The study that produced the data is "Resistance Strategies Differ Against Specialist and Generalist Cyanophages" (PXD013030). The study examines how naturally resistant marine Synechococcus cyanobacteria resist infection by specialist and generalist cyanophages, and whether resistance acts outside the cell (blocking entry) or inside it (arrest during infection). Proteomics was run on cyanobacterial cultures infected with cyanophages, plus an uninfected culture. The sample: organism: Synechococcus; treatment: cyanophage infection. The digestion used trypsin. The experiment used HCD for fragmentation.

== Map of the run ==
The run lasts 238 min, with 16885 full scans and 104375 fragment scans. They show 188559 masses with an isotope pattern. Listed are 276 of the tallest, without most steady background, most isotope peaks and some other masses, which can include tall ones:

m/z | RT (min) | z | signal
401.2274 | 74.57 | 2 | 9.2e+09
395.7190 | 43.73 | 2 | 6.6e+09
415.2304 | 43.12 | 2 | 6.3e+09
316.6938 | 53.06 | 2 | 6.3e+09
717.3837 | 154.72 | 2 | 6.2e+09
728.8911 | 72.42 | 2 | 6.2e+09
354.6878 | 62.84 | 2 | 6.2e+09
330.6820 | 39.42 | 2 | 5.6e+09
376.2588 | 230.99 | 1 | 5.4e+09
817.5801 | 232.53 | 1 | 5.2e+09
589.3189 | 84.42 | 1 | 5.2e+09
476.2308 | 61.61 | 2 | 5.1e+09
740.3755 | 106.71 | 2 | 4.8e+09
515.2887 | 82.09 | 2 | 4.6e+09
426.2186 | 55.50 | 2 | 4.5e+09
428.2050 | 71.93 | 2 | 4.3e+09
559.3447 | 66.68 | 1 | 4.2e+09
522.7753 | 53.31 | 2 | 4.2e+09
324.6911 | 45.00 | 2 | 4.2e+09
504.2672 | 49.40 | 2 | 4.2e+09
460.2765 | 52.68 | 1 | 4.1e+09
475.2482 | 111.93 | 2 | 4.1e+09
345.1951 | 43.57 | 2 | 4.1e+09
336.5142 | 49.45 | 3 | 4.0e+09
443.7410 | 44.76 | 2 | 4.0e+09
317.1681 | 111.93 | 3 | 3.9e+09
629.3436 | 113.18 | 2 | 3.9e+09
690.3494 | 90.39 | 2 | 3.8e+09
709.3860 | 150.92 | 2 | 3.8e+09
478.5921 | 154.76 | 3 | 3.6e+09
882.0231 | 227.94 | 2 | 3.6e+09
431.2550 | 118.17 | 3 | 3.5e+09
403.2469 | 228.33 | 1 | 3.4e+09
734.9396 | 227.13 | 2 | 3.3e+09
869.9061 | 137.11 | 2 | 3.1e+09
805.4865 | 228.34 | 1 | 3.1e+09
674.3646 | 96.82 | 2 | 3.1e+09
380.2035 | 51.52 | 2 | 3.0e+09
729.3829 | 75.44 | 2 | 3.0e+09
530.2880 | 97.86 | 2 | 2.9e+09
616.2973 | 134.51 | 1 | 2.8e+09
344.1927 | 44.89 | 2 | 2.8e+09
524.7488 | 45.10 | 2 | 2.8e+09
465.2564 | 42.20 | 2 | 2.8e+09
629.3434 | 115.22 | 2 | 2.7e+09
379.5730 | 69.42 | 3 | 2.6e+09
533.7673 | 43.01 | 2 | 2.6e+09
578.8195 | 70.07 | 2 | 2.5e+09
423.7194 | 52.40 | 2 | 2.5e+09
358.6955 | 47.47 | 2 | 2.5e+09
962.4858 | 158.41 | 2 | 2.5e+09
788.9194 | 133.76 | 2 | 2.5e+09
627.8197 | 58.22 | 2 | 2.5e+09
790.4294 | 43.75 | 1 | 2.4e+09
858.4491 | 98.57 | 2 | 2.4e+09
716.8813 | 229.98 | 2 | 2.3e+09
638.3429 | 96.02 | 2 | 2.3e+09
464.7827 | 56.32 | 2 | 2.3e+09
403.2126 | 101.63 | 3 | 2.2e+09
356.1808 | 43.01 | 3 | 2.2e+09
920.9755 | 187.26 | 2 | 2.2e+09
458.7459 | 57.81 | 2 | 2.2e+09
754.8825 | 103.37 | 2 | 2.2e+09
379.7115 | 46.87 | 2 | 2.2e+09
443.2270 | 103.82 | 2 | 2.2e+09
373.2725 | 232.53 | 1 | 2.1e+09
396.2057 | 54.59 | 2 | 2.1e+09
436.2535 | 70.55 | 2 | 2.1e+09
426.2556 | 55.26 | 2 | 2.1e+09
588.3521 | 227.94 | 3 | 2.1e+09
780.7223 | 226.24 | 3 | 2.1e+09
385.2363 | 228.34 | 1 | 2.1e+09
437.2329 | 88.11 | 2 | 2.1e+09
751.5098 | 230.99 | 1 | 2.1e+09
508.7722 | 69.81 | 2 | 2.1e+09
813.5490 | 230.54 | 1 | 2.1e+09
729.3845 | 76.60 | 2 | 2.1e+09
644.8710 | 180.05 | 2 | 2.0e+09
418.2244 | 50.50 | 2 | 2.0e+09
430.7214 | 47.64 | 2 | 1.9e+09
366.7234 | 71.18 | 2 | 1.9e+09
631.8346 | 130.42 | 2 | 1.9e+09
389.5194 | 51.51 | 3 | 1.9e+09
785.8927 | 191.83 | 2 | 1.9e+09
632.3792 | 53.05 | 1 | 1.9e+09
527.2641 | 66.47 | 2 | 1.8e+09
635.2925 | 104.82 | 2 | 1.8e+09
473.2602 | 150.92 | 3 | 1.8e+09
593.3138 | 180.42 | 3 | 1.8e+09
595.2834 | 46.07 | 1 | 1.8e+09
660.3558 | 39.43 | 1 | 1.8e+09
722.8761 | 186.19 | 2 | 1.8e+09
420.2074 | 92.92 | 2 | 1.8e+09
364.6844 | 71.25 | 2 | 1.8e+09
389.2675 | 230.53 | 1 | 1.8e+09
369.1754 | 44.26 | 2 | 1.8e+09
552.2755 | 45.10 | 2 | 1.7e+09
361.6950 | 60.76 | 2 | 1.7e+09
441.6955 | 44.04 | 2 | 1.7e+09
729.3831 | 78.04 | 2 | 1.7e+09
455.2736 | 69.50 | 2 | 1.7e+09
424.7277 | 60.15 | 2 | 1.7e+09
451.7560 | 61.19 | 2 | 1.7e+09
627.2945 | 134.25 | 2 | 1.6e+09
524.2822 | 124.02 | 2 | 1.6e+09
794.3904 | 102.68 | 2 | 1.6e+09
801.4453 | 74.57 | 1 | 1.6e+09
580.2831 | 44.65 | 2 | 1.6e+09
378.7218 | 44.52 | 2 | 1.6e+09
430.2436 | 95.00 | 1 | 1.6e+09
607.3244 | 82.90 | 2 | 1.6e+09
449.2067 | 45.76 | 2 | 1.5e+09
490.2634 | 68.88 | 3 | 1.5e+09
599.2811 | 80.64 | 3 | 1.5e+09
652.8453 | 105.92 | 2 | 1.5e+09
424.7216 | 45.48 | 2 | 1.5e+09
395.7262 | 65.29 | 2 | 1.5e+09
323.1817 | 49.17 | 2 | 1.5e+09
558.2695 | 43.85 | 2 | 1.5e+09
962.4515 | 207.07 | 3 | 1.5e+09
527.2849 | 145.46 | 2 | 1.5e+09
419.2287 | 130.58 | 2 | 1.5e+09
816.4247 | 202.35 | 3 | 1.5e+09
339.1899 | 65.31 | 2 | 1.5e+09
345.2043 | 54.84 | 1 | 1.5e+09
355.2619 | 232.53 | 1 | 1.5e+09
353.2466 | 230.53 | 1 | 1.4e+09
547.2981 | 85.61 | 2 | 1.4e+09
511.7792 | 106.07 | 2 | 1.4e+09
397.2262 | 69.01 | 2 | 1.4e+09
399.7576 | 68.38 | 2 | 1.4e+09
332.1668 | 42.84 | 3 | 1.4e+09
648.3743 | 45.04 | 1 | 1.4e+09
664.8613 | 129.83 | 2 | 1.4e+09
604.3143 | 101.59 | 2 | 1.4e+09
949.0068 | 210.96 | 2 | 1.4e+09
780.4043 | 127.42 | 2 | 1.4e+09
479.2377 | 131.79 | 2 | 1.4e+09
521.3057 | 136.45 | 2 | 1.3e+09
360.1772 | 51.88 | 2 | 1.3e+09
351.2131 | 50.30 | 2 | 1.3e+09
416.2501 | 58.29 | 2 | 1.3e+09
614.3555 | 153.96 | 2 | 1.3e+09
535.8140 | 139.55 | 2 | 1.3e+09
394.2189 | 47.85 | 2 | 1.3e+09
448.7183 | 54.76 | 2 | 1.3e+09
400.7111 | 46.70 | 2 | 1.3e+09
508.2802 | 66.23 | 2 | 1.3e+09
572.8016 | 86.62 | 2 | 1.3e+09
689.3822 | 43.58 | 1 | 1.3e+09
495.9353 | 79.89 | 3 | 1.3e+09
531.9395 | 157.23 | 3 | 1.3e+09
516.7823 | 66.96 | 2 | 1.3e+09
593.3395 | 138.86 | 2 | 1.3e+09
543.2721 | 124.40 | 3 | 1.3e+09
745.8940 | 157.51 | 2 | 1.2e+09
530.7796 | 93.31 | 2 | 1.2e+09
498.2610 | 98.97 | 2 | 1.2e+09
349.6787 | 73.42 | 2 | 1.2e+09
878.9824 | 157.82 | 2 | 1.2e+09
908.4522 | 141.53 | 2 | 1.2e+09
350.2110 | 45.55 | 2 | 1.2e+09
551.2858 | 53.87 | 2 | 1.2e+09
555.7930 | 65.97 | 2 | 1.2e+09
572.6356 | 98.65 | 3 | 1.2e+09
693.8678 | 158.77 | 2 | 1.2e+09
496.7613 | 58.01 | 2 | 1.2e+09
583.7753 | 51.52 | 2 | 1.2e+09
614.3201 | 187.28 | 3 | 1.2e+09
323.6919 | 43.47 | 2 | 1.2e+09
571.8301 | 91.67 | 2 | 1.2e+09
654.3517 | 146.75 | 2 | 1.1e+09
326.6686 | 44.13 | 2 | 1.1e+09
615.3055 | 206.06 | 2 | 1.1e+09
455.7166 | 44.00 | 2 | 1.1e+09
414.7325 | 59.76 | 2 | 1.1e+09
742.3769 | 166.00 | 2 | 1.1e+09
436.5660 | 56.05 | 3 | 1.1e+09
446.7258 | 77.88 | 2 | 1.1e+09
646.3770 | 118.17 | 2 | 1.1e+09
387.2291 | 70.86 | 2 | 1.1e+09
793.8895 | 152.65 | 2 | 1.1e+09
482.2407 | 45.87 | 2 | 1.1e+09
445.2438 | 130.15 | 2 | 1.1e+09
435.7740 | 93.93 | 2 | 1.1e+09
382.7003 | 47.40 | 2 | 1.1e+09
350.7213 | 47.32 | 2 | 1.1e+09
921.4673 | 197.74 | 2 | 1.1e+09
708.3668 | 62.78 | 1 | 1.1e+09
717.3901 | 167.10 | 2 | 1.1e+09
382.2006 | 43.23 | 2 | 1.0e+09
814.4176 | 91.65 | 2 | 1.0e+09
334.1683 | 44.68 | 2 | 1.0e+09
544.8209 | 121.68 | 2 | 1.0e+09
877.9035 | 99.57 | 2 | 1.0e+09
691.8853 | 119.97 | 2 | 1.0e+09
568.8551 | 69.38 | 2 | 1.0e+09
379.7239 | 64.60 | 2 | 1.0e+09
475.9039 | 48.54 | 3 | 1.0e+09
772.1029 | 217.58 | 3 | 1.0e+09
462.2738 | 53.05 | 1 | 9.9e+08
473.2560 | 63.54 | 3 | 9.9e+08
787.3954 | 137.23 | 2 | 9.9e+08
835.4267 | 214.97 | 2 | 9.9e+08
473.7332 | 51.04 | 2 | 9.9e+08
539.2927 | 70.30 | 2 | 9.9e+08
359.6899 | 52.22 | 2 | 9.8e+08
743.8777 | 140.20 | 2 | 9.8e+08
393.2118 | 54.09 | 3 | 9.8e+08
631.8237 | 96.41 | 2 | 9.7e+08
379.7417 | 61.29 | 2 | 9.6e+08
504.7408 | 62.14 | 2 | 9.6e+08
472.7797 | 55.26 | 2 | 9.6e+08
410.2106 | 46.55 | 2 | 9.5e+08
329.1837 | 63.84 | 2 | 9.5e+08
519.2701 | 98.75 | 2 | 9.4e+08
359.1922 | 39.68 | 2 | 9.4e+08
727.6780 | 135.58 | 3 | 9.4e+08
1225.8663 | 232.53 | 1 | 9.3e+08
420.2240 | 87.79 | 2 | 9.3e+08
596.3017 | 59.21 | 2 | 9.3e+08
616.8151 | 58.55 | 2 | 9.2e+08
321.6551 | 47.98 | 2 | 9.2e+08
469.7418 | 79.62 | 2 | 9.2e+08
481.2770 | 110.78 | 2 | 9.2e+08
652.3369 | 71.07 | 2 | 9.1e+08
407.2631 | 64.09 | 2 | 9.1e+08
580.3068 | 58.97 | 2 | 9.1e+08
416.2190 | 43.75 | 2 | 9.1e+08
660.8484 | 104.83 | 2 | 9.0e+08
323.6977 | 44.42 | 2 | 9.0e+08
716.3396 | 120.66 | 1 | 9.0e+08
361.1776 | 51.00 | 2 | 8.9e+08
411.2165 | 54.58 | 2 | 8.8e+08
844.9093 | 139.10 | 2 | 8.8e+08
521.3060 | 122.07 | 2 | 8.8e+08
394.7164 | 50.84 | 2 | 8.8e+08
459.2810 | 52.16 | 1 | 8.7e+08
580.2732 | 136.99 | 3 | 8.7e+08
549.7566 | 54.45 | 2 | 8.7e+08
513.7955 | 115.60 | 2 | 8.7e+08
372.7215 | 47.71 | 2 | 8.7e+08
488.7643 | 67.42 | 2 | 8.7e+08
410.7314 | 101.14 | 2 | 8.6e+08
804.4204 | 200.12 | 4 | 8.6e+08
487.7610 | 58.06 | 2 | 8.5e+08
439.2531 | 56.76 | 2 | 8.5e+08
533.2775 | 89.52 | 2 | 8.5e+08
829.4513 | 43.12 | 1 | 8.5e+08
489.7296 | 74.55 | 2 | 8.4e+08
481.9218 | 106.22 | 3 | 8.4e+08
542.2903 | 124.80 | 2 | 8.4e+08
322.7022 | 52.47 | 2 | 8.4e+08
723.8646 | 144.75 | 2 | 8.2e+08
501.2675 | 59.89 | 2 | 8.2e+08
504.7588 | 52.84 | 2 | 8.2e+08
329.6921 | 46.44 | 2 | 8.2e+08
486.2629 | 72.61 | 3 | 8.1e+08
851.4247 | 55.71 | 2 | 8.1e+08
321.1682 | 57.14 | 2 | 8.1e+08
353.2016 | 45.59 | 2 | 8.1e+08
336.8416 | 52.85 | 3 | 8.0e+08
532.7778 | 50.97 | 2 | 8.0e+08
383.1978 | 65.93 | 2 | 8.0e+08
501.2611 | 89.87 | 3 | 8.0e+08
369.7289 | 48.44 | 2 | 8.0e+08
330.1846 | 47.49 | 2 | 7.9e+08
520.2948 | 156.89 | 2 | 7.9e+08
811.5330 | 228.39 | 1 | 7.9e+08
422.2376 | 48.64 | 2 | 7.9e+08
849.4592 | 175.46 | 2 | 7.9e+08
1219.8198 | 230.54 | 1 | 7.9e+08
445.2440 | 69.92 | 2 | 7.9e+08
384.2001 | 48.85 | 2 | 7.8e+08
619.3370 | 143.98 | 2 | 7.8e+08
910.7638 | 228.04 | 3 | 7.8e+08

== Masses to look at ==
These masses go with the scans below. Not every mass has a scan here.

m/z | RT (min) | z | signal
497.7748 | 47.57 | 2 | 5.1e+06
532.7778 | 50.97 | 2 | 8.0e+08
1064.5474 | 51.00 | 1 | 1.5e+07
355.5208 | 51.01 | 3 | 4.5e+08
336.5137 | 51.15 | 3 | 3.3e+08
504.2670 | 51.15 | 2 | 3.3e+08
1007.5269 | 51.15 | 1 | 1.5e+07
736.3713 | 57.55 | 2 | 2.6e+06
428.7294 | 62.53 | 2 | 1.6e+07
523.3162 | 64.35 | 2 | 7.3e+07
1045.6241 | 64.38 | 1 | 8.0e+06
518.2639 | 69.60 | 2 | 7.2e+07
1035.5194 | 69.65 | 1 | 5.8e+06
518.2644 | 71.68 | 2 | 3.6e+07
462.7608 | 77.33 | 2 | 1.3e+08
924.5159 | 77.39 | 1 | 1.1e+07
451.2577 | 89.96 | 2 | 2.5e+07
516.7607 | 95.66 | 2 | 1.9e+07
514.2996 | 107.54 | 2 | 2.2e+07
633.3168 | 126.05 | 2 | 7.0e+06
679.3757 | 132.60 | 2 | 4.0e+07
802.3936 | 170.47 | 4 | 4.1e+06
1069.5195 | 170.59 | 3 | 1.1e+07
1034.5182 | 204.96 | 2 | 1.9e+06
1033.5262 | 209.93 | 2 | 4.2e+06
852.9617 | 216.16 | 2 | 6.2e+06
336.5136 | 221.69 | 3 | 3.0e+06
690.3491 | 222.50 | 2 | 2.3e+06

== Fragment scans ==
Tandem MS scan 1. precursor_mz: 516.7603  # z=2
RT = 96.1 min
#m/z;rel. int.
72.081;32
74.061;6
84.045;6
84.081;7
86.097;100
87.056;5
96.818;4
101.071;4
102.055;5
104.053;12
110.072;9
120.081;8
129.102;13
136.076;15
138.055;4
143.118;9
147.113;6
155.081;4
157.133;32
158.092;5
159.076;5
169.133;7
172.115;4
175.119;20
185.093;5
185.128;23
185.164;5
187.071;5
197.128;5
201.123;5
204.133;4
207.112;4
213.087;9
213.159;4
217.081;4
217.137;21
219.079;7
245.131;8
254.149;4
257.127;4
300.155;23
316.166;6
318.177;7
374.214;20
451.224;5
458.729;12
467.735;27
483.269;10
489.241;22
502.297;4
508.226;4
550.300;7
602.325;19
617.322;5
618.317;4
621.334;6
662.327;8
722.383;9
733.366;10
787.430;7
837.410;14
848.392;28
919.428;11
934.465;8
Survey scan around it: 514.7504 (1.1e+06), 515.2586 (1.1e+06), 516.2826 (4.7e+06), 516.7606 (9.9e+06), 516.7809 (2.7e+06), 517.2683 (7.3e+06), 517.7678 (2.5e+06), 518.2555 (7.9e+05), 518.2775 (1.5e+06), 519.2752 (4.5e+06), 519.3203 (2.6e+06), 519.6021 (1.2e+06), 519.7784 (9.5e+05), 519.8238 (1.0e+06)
Likeliest peptide: LADMLDGAAR
Assignment confidence: 99%
Also possible: none
Labelled peaks: [(86.097, "imm L/I"), (104.053, "imm M"), (157.133, "a2"), (158.092, "y1-NH3"), (159.076, "internal-AD-CO"), (175.119, "y1"), (185.128, "b2"), (187.071, "internal-AD"), (217.137, "internal-ML-CO"), (245.131, "internal-ML"), (300.155, "b3"), (374.214, "y4"), (489.241, "y5"), (602.325, "y6"), (733.366, "y7"), (848.392, "y8"), (919.428, "y9")]
Likely co-fragmented peptide: VPDTAVFER (2+, m/z 517.27): b2 197.128, y4 550.300, y5 621.334, y6 722.383, y7 837.410, y8 934.465

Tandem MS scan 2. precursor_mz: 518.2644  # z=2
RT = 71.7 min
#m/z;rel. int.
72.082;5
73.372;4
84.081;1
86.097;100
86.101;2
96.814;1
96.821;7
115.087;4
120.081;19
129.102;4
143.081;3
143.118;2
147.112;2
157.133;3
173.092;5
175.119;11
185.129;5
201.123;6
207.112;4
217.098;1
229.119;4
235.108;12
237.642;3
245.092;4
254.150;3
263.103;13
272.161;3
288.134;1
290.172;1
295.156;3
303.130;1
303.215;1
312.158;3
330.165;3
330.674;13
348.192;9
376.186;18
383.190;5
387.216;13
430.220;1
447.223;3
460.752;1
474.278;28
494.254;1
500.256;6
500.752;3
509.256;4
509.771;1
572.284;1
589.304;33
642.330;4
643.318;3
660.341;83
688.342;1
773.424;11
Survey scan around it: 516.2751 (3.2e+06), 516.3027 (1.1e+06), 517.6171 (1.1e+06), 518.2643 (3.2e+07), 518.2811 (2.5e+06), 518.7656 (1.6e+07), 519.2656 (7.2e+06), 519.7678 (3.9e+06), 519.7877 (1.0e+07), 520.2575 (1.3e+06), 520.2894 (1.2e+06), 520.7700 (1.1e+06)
Likeliest peptide: S[+27.9949]FIADGNKR
Assignment confidence: 50%
Also possible: [+27.9949]-SFIADGNKR - 40%
Labelled peaks, taking the likeliest candidate: [(84.081, "imm K-NH3"), (86.097, "imm L/I"), (120.081, "imm F"), (157.133, "internal-IA-CO"), (175.119, "y1"), (185.129, "internal-IA"), (235.108, "a2"), (237.642, "y4++"), (245.092, "b2-H2O"), (263.103, "b2"), (295.156, "y5++"), (303.215, "y2"), (330.674, "y6++"), (348.192, "a3"), (376.186, "b3"), (387.216, "y7++"), (447.223, "b4"), (460.752, "y8++"), (474.278, "y4"), (509.256, "prec-H2O++"), (589.304, "y5"), (642.330, "y6-H2O"), (643.318, "y6-NH3"), (660.341, "y6"), (773.424, "y7")]

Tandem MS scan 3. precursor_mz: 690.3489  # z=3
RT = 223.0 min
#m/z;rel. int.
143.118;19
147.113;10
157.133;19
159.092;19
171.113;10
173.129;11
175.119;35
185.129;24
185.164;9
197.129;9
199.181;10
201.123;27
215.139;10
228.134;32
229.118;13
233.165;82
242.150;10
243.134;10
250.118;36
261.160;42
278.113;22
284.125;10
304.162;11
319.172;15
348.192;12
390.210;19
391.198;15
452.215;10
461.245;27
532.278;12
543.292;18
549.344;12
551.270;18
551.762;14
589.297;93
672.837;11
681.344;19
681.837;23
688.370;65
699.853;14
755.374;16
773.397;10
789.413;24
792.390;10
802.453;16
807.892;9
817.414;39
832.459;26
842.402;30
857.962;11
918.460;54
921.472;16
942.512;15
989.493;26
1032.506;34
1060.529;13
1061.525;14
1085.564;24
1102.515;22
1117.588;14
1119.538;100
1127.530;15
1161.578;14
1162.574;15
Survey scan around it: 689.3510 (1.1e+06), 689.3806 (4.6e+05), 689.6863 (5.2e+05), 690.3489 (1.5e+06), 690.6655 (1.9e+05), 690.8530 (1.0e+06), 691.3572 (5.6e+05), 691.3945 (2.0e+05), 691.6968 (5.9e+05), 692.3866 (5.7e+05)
Likeliest peptide: NYISSVQITAAETVGVEER via the M+3 peak
Assignment confidence: 65%
Also possible: NYISSVQ[+0.9840]ITAAETVGVEER via the M+2 peak - 25%
Labelled peaks, taking the likeliest candidate: [(175.119, "y1"), (250.118, "a2"), (278.113, "b2"), (304.162, "y2"), (391.198, "b3"), (532.278, "y4"), (589.297, "y5"), (688.370, "y6"), (789.413, "y7"), (792.390, "b7"), (918.460, "y8"), (989.493, "y9"), (1060.529, "y10"), (1061.525, "y10 13C"), (1161.578, "y11"), (1162.574, "y11 13C")]

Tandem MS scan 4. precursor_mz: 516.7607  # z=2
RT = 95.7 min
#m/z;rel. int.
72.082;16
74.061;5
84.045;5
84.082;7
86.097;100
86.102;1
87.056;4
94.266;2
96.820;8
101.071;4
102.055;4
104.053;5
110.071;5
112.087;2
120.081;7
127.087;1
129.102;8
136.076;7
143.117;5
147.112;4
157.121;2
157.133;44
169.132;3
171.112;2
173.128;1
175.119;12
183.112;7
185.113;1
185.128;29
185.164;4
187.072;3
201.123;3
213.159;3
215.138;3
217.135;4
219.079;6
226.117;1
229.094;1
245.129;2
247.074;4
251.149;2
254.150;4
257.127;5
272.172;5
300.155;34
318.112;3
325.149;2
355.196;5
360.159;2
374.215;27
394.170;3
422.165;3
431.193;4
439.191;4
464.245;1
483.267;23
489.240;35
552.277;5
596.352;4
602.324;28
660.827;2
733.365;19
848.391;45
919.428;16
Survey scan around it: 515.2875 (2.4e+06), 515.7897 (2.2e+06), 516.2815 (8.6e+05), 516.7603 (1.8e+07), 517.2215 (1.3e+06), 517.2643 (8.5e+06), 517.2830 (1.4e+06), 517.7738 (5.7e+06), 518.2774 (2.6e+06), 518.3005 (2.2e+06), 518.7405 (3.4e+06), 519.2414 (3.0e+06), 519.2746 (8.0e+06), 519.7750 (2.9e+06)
The same precursor as scan 1 and at about the same time. The peaks in common include that scan's b3, y1, y4, y5, y6, y7, y8 and y9.
Likeliest peptide: LADMLDGAAR
Assignment confidence: 99%
Also possible: none
Labelled peaks: [(86.097, "imm L/I"), (104.053, "imm M"), (112.087, "imm R-NH3"), (157.133, "a2"), (175.119, "y1"), (185.128, "b2"), (187.072, "internal-AD"), (217.135, "internal-ML-CO"), (219.079, "internal-DM-CO"), (245.129, "internal-ML"), (247.074, "internal-DM"), (300.155, "b3"), (318.112, "internal-ADM"), (360.159, "internal-DML"), (374.215, "y4"), (431.193, "b4"), (489.240, "y5"), (602.324, "y6"), (733.365, "y7"), (848.391, "y8"), (919.428, "y9")]

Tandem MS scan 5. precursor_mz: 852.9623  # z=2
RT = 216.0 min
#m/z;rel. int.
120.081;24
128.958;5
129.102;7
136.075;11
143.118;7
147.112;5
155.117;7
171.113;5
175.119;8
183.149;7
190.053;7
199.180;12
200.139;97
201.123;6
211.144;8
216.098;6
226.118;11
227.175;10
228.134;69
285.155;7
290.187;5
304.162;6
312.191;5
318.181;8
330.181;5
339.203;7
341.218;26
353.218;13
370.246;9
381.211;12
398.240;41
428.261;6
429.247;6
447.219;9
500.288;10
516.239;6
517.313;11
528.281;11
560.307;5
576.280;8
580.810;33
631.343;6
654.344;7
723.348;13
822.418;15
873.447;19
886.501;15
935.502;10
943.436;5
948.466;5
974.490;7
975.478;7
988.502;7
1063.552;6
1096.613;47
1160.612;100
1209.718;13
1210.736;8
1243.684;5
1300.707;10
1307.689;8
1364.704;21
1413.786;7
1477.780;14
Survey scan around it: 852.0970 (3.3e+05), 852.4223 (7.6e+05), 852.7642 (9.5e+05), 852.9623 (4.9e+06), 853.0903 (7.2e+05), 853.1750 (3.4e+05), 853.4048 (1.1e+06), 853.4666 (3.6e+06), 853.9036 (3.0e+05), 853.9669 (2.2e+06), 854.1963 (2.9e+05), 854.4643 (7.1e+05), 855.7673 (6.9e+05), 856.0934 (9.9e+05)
Likeliest peptide: [+57.0215]-GILGFPQIVFM[+15.9949]GGPAK
Assignment confidence: 65%
Also possible: none
Labelled peaks: [(120.081, "imm F"), (129.102, "y1-H2O"), (143.118, "internal-LG-CO"), (147.112, "y1"), (171.113, "internal-LG"), (199.180, "internal-IL-CO"), (200.139, "a2"), (201.123, "y2-NH3"), (226.118, "internal-PQ"), (227.175, "internal-IL"), (228.134, "b2"), (318.181, "internal-LGF"), (339.203, "internal-PQI"), (341.218, "b3"), (370.246, "a4"), (398.240, "b4"), (429.247, "y5"), (576.280, "y6"), (580.810, "y11++"), (654.344, "y12++"), (723.348, "y7"), (822.418, "y8"), (935.502, "y9"), (1063.552, "y10"), (1096.613, "y11-CH4SO"), (1160.612, "y11"), (1243.684, "y12-CH4SO"), (1300.707, "y13-CH4SO"), (1307.689, "y12"), (1364.704, "y13"), (1413.786, "y14-CH4SO"), (1477.780, "y14")]

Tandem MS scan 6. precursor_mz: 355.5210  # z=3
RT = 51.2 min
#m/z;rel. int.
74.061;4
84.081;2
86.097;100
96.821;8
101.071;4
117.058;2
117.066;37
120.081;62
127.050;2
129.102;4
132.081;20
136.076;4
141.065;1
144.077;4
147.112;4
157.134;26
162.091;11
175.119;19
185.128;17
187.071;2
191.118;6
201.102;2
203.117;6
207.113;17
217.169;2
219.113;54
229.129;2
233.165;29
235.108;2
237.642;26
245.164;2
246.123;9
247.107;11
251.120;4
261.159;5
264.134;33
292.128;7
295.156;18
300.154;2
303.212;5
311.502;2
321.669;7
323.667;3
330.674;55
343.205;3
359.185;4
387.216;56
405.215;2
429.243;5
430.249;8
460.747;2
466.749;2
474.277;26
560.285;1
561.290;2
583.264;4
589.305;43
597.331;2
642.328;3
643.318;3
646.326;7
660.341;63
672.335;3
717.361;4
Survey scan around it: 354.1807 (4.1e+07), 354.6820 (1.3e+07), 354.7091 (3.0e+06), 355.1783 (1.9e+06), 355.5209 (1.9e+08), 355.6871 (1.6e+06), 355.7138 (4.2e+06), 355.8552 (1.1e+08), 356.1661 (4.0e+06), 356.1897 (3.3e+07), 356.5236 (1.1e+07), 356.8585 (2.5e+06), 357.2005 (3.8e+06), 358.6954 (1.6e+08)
Likeliest peptide: [+57.0215]-SFIADGNKR
Assignment confidence: 85%
Also possible: none
Labelled peaks: [(84.081, "imm K-NH3"), (86.097, "imm L/I"), (117.066, "a1"), (120.081, "imm F"), (157.134, "internal-IA-CO"), (175.119, "y1"), (185.128, "internal-IA"), (187.071, "internal-AD"), (229.129, "y4-NH3++"), (233.165, "internal-FI-CO"), (237.642, "y4++"), (261.159, "internal-FI"), (264.134, "a2"), (292.128, "b2"), (295.156, "y5++"), (300.154, "internal-IAD"), (303.212, "y2"), (321.669, "y6-H2O++"), (330.674, "y6++"), (387.216, "y7++"), (405.215, "b3"), (460.747, "y8++"), (474.277, "y4"), (589.305, "y5"), (642.328, "y6-H2O"), (643.318, "y6-NH3"), (660.341, "y6")]

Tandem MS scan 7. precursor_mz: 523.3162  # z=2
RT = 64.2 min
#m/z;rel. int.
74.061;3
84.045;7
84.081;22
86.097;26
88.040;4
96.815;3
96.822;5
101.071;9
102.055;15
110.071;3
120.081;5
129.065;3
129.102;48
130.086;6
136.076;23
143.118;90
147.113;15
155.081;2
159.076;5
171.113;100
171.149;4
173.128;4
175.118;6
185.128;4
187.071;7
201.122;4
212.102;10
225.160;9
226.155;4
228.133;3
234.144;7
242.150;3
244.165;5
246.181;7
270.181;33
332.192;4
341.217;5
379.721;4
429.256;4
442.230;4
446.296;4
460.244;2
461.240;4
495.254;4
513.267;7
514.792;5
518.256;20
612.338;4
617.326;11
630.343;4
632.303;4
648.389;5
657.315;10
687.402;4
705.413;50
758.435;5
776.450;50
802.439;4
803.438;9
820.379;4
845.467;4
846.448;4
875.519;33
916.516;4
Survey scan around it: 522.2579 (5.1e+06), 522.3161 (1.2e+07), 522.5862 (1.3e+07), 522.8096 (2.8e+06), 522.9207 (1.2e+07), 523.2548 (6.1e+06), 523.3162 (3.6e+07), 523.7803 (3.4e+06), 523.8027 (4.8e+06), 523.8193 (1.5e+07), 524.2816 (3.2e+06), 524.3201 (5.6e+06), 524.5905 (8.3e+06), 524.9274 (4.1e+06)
Likeliest peptide: AVVAGTTTVVK
Assignment confidence: 99%
Also possible: none
Labelled peaks: [(74.061, "imm T"), (84.081, "imm K-NH3"), (101.071, "internal-AG-CO"), (129.065, "internal-AG"), (129.102, "y1-H2O"), (130.086, "y1-NH3"), (143.118, "a2"), (147.113, "y1"), (159.076, "internal-GT"), (171.113, "b2"), (173.128, "internal-TV-CO"), (201.122, "internal-TV"), (228.133, "internal-VAG"), (246.181, "y2"), (270.181, "b3"), (341.217, "b4"), (379.721, "y8-H2O++"), (429.256, "y9-H2O++"), (446.296, "y4"), (648.389, "y6"), (687.402, "y7-H2O"), (705.413, "y7"), (758.435, "y8-H2O"), (776.450, "y8"), (875.519, "y9")]

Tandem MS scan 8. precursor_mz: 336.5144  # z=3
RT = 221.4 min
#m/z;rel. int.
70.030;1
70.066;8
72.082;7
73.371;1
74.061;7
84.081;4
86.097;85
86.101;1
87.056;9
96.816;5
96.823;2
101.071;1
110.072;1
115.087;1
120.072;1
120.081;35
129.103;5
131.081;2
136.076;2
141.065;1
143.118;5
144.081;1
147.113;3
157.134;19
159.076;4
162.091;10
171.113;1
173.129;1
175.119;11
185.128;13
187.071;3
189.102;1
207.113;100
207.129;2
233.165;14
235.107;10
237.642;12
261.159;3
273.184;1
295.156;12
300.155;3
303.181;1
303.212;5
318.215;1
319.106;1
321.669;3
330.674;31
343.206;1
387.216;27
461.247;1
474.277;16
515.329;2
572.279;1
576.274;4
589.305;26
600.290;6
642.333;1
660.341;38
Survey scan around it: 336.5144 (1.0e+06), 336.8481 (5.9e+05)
Compared with scan 6, this peptide measures about 57.02 Da lighter. Shared peaks include that scan's y2, y4, y4++, y5, y5++, y6, y6++ and y7++. Moved by the same mass: scan 6's b2 to 235.107.
Likeliest peptide: SFIADGNKR
Assignment confidence: 99%
Also possible: none
Labelled peaks: [(84.081, "imm K-NH3"), (86.097, "imm L/I"), (87.056, "imm N"), (120.081, "imm F"), (157.134, "internal-IA-CO"), (159.076, "internal-AD-CO"), (175.119, "y1"), (185.128, "internal-IA"), (187.071, "internal-AD"), (207.113, "a2"), (233.165, "internal-FI-CO"), (235.107, "b2"), (237.642, "y4++"), (261.159, "internal-FI"), (295.156, "y5++"), (300.155, "internal-IAD"), (303.212, "y2"), (321.669, "y6-H2O++"), (330.674, "y6++"), (387.216, "y7++"), (474.277, "y4"), (572.279, "y5-NH3"), (589.305, "y5"), (642.333, "y6-H2O"), (660.341, "y6")]

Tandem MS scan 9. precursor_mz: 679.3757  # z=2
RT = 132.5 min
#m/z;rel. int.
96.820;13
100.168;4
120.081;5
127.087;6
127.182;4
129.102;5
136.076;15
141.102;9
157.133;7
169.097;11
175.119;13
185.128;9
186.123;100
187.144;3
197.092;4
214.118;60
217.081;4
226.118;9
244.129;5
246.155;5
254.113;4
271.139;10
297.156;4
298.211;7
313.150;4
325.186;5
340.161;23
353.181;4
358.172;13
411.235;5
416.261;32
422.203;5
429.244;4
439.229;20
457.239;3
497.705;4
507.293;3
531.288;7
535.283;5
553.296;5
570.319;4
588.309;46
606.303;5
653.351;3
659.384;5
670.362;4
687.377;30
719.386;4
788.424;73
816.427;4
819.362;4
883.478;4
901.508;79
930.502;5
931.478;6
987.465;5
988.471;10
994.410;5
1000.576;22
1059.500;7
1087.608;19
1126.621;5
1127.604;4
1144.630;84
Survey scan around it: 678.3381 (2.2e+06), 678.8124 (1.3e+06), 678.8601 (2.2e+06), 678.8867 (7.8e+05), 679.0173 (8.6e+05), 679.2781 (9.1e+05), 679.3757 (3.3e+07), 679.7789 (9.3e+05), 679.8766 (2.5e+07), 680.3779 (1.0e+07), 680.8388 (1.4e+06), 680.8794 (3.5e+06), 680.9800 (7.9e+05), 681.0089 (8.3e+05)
Likeliest peptide: NVGSVLTVGDGIAR
Assignment confidence: 99%
Also possible: none
Labelled peaks: [(157.133, "internal-IA-CO"), (175.119, "y1"), (185.128, "internal-IA"), (186.123, "a2"), (197.092, "b2-NH3"), (214.118, "b2"), (226.118, "internal-VGS-H2O"), (244.129, "internal-VGS"), (246.155, "y2"), (254.113, "b3-NH3"), (271.139, "b3"), (340.161, "b4-H2O"), (358.172, "b4"), (416.261, "y4"), (429.244, "a5"), (439.229, "b5-H2O"), (457.239, "b5"), (531.288, "y5"), (553.296, "b6-NH3"), (570.319, "b6"), (588.309, "y6"), (687.377, "y7"), (788.424, "y8"), (901.508, "y9"), (1000.576, "y10"), (1087.608, "y11"), (1126.621, "y12-H2O"), (1127.604, "y12-NH3"), (1144.630, "y12")]

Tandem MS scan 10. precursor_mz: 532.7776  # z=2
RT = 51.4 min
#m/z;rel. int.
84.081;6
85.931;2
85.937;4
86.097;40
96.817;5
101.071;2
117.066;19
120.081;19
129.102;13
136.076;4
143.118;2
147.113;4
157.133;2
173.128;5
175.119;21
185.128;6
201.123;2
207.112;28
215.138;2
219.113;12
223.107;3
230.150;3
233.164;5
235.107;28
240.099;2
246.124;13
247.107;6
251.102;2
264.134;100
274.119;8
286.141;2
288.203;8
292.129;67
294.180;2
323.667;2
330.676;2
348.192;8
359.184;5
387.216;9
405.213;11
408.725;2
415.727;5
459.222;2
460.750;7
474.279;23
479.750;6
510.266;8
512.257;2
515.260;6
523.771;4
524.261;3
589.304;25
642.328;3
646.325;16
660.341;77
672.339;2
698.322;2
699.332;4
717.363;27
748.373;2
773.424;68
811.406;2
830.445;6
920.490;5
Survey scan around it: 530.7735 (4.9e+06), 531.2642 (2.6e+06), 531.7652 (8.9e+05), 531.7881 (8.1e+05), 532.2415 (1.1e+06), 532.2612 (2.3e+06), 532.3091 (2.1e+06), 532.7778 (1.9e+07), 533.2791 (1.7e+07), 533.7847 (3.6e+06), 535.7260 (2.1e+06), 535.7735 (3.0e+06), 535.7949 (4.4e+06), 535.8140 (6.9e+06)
The same neutral mass as scan 6, at another charge and at about the same time. Shared peaks include scan 6's b3, y1, y4, y5, y6, y6++, y7++ and y8++.
Likeliest peptide: [+57.0215]-SFIADGNKR
Assignment confidence: 70%
Also possible: none
Labelled peaks: [(84.081, "imm K-NH3"), (86.097, "imm L/I"), (117.066, "a1"), (120.081, "imm F"), (157.133, "internal-IA-CO"), (175.119, "y1"), (185.128, "internal-IA"), (264.134, "a2"), (274.119, "b2-H2O"), (292.129, "b2"), (330.676, "y6++"), (387.216, "y7++"), (405.213, "b3"), (460.750, "y8++"), (474.279, "y4"), (523.771, "prec-H2O++"), (524.261, "prec-NH3++"), (589.304, "y5"), (642.328, "y6-H2O"), (660.341, "y6"), (773.424, "y7"), (920.490, "y8")]

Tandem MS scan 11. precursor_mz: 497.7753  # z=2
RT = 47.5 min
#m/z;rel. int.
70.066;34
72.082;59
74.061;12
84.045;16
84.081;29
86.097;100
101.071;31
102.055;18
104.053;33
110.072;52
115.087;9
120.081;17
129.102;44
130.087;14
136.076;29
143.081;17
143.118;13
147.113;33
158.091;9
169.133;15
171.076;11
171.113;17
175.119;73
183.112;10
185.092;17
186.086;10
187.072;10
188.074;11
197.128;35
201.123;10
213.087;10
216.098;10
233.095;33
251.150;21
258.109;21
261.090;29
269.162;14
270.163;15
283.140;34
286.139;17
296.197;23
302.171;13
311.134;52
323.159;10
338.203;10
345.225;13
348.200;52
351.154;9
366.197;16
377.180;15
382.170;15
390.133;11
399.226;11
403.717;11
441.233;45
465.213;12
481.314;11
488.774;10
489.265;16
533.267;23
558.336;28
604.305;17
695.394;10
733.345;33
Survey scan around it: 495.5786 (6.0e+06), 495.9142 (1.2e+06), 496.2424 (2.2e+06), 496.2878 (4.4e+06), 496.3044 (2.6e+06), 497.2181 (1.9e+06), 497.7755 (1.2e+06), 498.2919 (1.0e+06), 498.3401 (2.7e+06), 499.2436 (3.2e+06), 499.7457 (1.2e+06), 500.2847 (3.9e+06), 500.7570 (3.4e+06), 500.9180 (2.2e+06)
Likeliest peptide: LGEHNVVAR
Assignment confidence: 99%
Also possible: none
Labelled peaks: [(72.082, "imm V"), (84.045, "imm E-H2O"), (86.097, "imm L/I"), (102.055, "imm E"), (110.072, "imm H"), (143.118, "a2"), (158.091, "y1-NH3"), (171.113, "b2"), (175.119, "y1"), (345.225, "y3"), (348.200, "y6++"), (366.197, "b7-H2O++"), (403.717, "y7-H2O++"), (441.233, "y8++"), (488.774, "prec-H2O++"), (489.265, "prec-NH3++"), (558.336, "y5"), (695.394, "y6")]
Likely co-fragmented peptide: MEEAGVSDR (2+, m/z 497.22): b2 261.090, y3 377.180, b3 390.133, y5 533.267, y6 604.305, y7 733.345

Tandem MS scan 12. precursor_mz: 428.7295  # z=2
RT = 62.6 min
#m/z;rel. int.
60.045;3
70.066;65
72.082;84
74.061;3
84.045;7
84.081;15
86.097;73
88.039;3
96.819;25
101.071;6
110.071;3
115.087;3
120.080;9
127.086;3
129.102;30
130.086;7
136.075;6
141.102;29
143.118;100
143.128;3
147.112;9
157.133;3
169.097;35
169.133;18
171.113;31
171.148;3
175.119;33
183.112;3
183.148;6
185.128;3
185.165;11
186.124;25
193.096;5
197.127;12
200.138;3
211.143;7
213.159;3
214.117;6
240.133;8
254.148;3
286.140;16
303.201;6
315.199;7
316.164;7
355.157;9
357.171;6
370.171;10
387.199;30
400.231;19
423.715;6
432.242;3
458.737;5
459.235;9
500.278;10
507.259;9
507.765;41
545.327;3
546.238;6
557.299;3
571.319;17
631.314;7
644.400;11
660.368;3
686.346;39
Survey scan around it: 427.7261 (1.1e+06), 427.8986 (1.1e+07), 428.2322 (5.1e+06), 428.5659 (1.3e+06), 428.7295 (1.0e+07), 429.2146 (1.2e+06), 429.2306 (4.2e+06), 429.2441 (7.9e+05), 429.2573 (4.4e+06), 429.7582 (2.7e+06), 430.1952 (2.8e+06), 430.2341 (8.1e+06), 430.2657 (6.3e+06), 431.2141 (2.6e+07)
Likeliest peptide: AVDALPDR
Assignment confidence: 98%
Also possible: none
Labelled peaks: [(70.066, "imm P"), (72.082, "imm V"), (86.097, "imm L/I"), (88.039, "imm D"), (143.118, "a2"), (157.133, "internal-AL-CO"), (171.113, "b2"), (175.119, "y1"), (183.148, "internal-LP-CO"), (185.128, "internal-AL"), (211.143, "internal-LP"), (286.140, "b3"), (370.171, "y3-NH3"), (387.199, "y3"), (500.278, "y4"), (571.319, "y5"), (686.346, "y6")]

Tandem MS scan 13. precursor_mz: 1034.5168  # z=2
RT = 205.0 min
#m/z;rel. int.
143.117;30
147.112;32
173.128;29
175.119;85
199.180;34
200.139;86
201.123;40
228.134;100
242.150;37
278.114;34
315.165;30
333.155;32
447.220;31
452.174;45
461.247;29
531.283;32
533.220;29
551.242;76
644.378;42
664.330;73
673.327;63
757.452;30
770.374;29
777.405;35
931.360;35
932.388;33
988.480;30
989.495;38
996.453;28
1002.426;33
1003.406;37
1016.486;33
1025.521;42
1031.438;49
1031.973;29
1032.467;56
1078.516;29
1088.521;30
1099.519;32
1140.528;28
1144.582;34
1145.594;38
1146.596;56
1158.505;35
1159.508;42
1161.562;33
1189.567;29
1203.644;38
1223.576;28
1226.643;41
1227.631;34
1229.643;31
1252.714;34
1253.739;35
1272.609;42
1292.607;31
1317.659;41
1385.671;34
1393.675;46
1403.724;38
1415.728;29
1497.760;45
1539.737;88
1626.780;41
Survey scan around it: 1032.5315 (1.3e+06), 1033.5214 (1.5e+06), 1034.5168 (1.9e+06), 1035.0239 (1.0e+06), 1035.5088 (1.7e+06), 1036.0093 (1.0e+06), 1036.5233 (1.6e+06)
Likeliest peptide: NYISSVQ[+0.9840]ITAAETVGVEER via the M+1 peak
Assignment confidence: 50%
Also possible: none
Labelled peaks: [(175.119, "y1"), (278.114, "b2"), (664.330, "b6"), (989.495, "y9"), (1161.562, "y11"), (1385.671, "y13-H2O"), (1403.724, "y13")]

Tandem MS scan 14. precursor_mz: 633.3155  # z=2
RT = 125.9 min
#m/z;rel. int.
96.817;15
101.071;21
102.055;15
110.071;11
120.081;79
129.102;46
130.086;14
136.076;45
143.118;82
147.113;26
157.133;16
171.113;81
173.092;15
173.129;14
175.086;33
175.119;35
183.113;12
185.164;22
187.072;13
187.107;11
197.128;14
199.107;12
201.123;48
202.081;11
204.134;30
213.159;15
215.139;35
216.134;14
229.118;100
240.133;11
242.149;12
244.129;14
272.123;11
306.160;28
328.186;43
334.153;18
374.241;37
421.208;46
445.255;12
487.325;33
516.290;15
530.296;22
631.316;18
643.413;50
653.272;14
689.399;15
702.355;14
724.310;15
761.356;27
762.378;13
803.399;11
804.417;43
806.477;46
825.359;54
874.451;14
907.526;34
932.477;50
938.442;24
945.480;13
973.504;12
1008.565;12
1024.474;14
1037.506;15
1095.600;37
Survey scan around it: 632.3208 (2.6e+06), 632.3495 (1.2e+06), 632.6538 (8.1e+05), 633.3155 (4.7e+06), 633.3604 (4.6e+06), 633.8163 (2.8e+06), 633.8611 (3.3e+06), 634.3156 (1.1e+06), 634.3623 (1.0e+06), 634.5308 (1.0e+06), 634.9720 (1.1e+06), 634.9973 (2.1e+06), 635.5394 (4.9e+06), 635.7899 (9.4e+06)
Likeliest peptide: FWQDALQTTR
Assignment confidence: 98%
Also possible: none
Labelled peaks: [(101.071, "imm Q"), (120.081, "imm F"), (175.119, "y1"), (306.160, "a2"), (334.153, "b2"), (689.399, "y6"), (761.356, "b6"), (804.417, "y7"), (932.477, "y8")]

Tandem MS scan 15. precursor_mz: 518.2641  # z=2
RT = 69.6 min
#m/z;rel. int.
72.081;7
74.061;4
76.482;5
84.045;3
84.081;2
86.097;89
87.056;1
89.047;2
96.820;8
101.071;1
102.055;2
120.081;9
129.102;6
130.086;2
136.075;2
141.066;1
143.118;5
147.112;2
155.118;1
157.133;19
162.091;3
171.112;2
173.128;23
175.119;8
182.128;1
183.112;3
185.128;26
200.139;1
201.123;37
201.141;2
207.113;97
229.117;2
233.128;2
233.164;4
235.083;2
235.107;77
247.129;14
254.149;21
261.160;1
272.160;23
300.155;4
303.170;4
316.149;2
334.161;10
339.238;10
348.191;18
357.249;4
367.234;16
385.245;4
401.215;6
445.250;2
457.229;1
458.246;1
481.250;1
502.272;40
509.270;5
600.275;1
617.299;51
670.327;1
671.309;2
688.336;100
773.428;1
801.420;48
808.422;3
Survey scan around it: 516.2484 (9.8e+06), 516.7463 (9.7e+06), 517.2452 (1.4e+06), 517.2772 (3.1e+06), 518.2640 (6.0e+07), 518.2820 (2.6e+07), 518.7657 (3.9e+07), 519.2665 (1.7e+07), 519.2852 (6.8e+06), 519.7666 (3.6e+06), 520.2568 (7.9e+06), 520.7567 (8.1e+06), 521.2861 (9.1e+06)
Compared with scan 8, this peptide measures about 27.99 Da heavier. The peaks in common include that scan's b2 and y1. Shifted by that mass, divided by the ion's charge: that scan's y4 to 502.272, y5 to 617.299, y6 to 688.336, y7++ to 401.215.
Likeliest peptide: SFIADGNK[+27.9949]R
Assignment confidence: 90%
Also possible: none
Labelled peaks: [(86.097, "imm L/I"), (87.056, "imm N"), (120.081, "imm F"), (157.133, "internal-IA-CO"), (175.119, "y1"), (185.128, "internal-IA"), (207.113, "a2"), (233.164, "internal-FI-CO"), (235.107, "b2"), (261.160, "internal-FI"), (300.155, "internal-IAD"), (348.191, "b3"), (401.215, "y7++"), (445.250, "y3"), (502.272, "y4"), (600.275, "y5-NH3"), (617.299, "y5"), (670.327, "y6-H2O"), (671.309, "y6-NH3"), (688.336, "y6"), (801.420, "y7")]

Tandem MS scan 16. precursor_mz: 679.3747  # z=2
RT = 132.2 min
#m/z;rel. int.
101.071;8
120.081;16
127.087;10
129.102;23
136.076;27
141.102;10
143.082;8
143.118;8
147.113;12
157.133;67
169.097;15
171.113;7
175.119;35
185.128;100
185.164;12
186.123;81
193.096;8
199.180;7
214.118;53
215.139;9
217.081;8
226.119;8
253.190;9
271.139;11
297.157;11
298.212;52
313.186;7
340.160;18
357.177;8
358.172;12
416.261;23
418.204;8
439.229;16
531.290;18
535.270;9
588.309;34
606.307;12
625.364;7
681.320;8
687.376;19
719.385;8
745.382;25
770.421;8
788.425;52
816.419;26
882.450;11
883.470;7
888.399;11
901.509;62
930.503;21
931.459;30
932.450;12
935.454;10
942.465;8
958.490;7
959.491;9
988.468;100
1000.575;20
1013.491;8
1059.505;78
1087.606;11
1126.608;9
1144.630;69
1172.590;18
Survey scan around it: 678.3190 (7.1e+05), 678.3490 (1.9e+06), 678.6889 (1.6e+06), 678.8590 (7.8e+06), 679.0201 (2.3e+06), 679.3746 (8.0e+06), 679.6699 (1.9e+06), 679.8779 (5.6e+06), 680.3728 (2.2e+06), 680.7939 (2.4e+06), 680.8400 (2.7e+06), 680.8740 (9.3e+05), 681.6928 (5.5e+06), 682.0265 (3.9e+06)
Same precursor as scan 9 and at about the same time. Recurring here: scan 9's y5, y6, y7, y8, y9, y10, y11 and y12.
Likeliest peptide: NVGSVLTVGDGIAR
Assignment confidence: 99%
Also possible: none
Labelled peaks: [(175.119, "y1"), (186.123, "a2"), (214.118, "b2"), (271.139, "b3"), (340.160, "b4-H2O"), (357.177, "internal-DGIA"), (358.172, "b4"), (416.261, "y4"), (439.229, "b5-H2O"), (531.290, "y5"), (588.309, "y6"), (687.376, "y7"), (770.421, "y8-H2O"), (788.425, "y8"), (901.509, "y9"), (1000.575, "y10"), (1087.606, "y11"), (1144.630, "y12")]

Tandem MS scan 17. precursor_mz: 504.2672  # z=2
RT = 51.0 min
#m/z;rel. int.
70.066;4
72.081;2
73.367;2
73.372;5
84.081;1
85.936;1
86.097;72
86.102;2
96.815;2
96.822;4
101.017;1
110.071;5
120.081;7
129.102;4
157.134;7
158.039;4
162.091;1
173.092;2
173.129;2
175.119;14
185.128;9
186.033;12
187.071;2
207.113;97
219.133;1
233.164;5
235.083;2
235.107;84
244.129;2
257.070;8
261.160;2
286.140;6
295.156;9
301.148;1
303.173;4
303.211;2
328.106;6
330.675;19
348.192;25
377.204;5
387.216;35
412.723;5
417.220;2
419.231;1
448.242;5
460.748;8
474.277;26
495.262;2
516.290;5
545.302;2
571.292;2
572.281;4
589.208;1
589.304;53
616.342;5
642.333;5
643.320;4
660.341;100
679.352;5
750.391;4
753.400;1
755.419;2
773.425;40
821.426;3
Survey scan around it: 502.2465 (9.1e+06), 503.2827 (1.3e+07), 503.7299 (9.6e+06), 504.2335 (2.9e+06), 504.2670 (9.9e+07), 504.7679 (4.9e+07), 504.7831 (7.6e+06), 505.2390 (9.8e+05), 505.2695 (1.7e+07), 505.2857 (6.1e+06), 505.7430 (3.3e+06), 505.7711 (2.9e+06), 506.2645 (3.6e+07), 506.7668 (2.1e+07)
The same neutral mass as scan 8, in a different charge state, but 170 min earlier. The peaks in common include scan 8's y1, y2, y4, y5, y5++, y6, y6++ and y7++.
Likeliest peptide: SFIADGNKR
Assignment confidence: 99%
Also possible: none
Labelled peaks: [(84.081, "imm K-NH3"), (86.097, "imm L/I"), (120.081, "imm F"), (157.134, "internal-IA-CO"), (175.119, "y1"), (185.128, "internal-IA"), (187.071, "internal-AD"), (207.113, "a2"), (233.164, "internal-FI-CO"), (235.107, "b2"), (261.160, "internal-FI"), (295.156, "y5++"), (303.211, "y2"), (330.675, "y6++"), (348.192, "b3"), (387.216, "y7++"), (419.231, "b4"), (460.748, "y8++"), (474.277, "y4"), (495.262, "prec-H2O++"), (571.292, "y5-H2O"), (572.281, "y5-NH3"), (589.304, "y5"), (642.333, "y6-H2O"), (643.320, "y6-NH3"), (660.341, "y6"), (755.419, "y7-H2O"), (773.425, "y7")]

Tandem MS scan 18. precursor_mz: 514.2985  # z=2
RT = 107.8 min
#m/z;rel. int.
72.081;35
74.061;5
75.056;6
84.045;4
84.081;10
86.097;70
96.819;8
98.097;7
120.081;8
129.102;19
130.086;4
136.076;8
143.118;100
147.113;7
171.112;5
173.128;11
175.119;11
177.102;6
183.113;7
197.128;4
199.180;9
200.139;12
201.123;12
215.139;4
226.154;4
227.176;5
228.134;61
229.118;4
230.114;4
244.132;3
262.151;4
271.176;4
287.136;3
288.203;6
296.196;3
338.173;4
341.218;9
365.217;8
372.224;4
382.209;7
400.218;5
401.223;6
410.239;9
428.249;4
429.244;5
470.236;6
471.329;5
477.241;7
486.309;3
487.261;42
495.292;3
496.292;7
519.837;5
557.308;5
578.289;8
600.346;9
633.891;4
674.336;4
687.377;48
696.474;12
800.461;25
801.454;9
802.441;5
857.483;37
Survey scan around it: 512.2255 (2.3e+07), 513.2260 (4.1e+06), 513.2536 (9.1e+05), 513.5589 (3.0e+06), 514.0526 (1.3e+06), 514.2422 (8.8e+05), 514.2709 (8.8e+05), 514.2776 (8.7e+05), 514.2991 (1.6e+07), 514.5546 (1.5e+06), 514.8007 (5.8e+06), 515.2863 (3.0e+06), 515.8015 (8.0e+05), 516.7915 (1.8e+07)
Likeliest peptide: [+57.0215]-IGISIPQSR
Assignment confidence: 85%
Also possible: none
Labelled peaks: [(84.045, "imm Q-NH3"), (86.097, "imm L/I"), (143.118, "a1"), (171.112, "b1"), (173.128, "internal-IS-CO"), (175.119, "y1"), (183.113, "internal-IS-H2O"), (200.139, "a2"), (201.123, "internal-IS"), (228.134, "b2"), (244.132, "y4++"), (262.151, "y2"), (341.218, "b3"), (410.239, "b4-H2O"), (428.249, "b4"), (429.244, "y8++"), (470.236, "y4-NH3"), (487.261, "y4"), (600.346, "y5"), (687.377, "y6"), (800.461, "y7"), (857.483, "y8")]

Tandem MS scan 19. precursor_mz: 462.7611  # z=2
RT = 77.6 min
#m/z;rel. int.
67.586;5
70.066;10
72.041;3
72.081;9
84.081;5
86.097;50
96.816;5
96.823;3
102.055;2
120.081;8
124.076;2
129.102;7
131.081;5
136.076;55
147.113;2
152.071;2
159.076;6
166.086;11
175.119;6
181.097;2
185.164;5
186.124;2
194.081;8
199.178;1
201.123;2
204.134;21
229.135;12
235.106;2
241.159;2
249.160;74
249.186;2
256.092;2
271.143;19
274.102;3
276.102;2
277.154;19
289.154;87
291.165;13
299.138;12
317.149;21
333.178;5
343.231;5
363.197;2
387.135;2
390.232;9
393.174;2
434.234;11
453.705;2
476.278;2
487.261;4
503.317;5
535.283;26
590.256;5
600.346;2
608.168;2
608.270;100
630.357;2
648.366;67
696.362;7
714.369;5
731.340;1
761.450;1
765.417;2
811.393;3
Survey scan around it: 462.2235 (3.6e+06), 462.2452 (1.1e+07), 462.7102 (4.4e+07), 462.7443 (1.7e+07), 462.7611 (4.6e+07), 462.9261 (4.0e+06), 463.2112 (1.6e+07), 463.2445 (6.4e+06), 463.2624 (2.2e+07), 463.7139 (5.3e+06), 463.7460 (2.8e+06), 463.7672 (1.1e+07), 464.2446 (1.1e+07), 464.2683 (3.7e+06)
Likeliest peptide: YILTTTGR
Assignment confidence: 99%
Also possible: none
Labelled peaks: [(86.097, "imm L/I"), (131.081, "internal-TG-CO"), (136.076, "imm Y"), (159.076, "internal-TG"), (175.119, "y1"), (249.160, "a2"), (277.154, "b2"), (434.234, "y4"), (535.283, "y5"), (630.357, "y6-H2O"), (648.366, "y6"), (761.450, "y7")]

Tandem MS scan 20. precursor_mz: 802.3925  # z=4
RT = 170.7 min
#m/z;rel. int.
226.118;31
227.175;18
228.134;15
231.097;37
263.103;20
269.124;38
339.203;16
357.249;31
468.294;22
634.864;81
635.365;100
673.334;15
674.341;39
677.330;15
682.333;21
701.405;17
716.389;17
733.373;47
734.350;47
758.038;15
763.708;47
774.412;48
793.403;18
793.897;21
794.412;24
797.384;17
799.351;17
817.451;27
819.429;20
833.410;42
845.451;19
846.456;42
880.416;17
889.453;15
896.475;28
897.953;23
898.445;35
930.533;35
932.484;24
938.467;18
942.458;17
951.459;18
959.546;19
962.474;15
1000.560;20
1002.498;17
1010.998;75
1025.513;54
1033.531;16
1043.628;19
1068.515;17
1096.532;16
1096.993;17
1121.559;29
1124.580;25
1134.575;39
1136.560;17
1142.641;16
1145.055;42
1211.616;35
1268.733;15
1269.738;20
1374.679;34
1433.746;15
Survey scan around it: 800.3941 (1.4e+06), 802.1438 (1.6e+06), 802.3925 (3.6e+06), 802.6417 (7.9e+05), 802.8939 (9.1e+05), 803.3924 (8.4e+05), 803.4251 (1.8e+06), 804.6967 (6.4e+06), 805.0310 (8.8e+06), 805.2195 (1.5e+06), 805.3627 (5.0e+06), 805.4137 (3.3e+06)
Likeliest peptide: WDAETLTVPGNPEGTQVTFSEQEINTGRK via the M+2 peak
Assignment confidence: 60%
Also possible: none
Labelled peaks: [(269.124, "internal-PGN"), (674.341, "y18+++"), (763.708, "y21+++"), (797.384, "prec-H2O++++"), (817.451, "y7"), (897.953, "y16++"), (962.474, "y17++"), (1010.998, "y18++"), (1096.532, "y20++"), (1145.055, "y21++")]

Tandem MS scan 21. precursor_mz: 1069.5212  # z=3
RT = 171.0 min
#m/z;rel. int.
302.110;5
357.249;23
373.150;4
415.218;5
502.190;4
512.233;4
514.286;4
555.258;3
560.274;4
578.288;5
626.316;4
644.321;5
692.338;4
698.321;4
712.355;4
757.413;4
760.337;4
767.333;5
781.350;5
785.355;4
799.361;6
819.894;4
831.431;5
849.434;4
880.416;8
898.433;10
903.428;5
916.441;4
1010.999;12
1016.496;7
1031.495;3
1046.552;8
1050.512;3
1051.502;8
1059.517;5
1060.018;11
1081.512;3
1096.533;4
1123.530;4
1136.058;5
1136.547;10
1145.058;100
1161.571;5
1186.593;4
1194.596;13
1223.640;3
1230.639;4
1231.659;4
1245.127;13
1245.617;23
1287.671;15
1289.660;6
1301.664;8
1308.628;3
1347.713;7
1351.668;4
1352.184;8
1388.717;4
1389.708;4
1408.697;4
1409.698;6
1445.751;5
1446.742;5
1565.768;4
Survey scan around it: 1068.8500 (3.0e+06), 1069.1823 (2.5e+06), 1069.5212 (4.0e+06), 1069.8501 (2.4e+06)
Likeliest peptide: WDAETLTVPGNPEGTQVTFSEQEINTGRK via the M+2 peak
Assignment confidence: 90%
Also possible: none
Labelled peaks: [(302.110, "b2"), (373.150, "b3"), (415.218, "internal-AETL"), (502.190, "b4"), (698.321, "b6-H2O"), (799.361, "b7-H2O"), (898.433, "b8-H2O"), (916.441, "b8"), (1010.999, "y18++"), (1059.517, "y19-NH3++"), (1060.018, "y19-NH3++ 13C"), (1096.533, "y20++"), (1136.058, "y21-H2O++"), (1136.547, "y21-NH3++"), (1145.058, "y21++"), (1161.571, "y10"), (1194.596, "y22++"), (1245.127, "y23++"), (1301.664, "y24++"), (1352.184, "y25++"), (1409.698, "y12")]

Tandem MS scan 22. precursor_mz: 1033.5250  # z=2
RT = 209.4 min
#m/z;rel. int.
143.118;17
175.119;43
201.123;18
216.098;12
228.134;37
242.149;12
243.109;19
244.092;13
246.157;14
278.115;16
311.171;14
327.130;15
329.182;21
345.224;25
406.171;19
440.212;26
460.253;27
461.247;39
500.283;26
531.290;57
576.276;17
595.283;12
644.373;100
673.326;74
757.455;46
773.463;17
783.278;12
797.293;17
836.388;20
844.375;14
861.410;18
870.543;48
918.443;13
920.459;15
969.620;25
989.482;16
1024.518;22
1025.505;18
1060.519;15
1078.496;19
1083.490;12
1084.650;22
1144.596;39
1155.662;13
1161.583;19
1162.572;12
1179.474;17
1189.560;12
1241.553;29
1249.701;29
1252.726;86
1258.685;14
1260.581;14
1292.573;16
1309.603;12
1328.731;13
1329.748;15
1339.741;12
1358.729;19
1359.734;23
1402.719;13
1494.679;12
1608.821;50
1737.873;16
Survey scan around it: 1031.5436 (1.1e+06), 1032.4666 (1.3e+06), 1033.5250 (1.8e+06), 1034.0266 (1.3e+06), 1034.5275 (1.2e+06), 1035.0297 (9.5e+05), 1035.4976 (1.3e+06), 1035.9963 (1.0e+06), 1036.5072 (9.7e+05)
Likeliest peptide: NYISSVQITAAETVGVEER
Assignment confidence: 75%
Also possible: none
Labelled peaks: [(175.119, "y1"), (278.115, "b2"), (918.443, "y8"), (989.482, "y9"), (1024.518, "prec-H2O++"), (1060.519, "y10"), (1161.583, "y11"), (1402.719, "y13")]

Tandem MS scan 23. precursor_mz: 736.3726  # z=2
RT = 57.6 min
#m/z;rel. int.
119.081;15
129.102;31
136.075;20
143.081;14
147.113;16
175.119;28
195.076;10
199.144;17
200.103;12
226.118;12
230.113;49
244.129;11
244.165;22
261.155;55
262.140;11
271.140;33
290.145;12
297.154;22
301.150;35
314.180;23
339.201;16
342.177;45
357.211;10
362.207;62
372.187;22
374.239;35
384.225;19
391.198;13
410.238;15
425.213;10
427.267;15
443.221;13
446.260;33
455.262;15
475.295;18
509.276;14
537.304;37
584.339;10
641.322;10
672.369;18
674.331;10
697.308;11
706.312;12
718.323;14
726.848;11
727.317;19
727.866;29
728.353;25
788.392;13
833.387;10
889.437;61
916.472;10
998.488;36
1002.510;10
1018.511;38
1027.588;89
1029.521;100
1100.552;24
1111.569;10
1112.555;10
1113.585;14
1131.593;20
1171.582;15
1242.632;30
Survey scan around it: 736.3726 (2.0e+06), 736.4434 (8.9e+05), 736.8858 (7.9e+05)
Likeliest peptide: TQAAAPVAASAEEQK
Assignment confidence: 90%
Also possible: none
Labelled peaks: [(129.102, "y1-H2O"), (147.113, "y1"), (230.113, "b2"), (271.140, "internal-QAA"), (301.150, "b3"), (339.201, "internal-AAPV"), (342.177, "internal-QAAA"), (372.187, "b4"), (425.213, "b5-H2O"), (443.221, "b5"), (727.866, "prec-NH3++"), (833.387, "y8"), (1029.521, "y10"), (1100.552, "y11"), (1171.582, "y12"), (1242.632, "y13")]

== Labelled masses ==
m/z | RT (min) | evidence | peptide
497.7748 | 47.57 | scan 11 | LGEHNVVAR
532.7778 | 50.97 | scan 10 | [+57.0215]-SFIADGNKR (uncertain)
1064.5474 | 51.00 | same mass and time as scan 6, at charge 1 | [+57.0215]-SFIADGNKR
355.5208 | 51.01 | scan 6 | [+57.0215]-SFIADGNKR
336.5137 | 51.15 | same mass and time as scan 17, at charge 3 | SFIADGNKR
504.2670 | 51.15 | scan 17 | SFIADGNKR
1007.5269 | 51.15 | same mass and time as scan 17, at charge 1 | SFIADGNKR
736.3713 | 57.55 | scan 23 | TQAAAPVAASAEEQK
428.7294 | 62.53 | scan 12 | AVDALPDR
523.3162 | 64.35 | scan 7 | AVVAGTTTVVK
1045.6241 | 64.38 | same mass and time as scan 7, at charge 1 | AVVAGTTTVVK
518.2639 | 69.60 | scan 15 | SFIADGNK[+27.9949]R
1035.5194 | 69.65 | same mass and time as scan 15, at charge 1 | SFIADGNK[+27.9949]R
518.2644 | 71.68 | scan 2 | S[+27.9949]FIADGNKR (site uncertain)
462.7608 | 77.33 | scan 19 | YILTTTGR
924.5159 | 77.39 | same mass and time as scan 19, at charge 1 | YILTTTGR
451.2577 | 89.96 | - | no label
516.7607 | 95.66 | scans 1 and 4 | LADMLDGAAR
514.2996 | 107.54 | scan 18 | [+57.0215]-IGISIPQSR
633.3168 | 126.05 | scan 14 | FWQDALQTTR
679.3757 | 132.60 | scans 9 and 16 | NVGSVLTVGDGIAR
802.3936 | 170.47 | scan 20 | WDAETLTVPGNPEGTQVTFSEQEINTGRK via the M+2 peak (uncertain)
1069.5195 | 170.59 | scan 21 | WDAETLTVPGNPEGTQVTFSEQEINTGRK via the M+2 peak
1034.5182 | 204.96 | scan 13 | NYISSVQ[+0.9840]ITAAETVGVEER via the M+1 peak (uncertain)
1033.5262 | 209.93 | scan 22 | NYISSVQITAAETVGVEER (uncertain)
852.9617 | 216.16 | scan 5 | [+57.0215]-GILGFPQIVFM[+15.9949]GGPAK (uncertain)
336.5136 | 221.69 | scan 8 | SFIADGNKR
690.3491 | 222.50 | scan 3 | NYISSVQITAAETVGVEER via the M+3 peak (uncertain)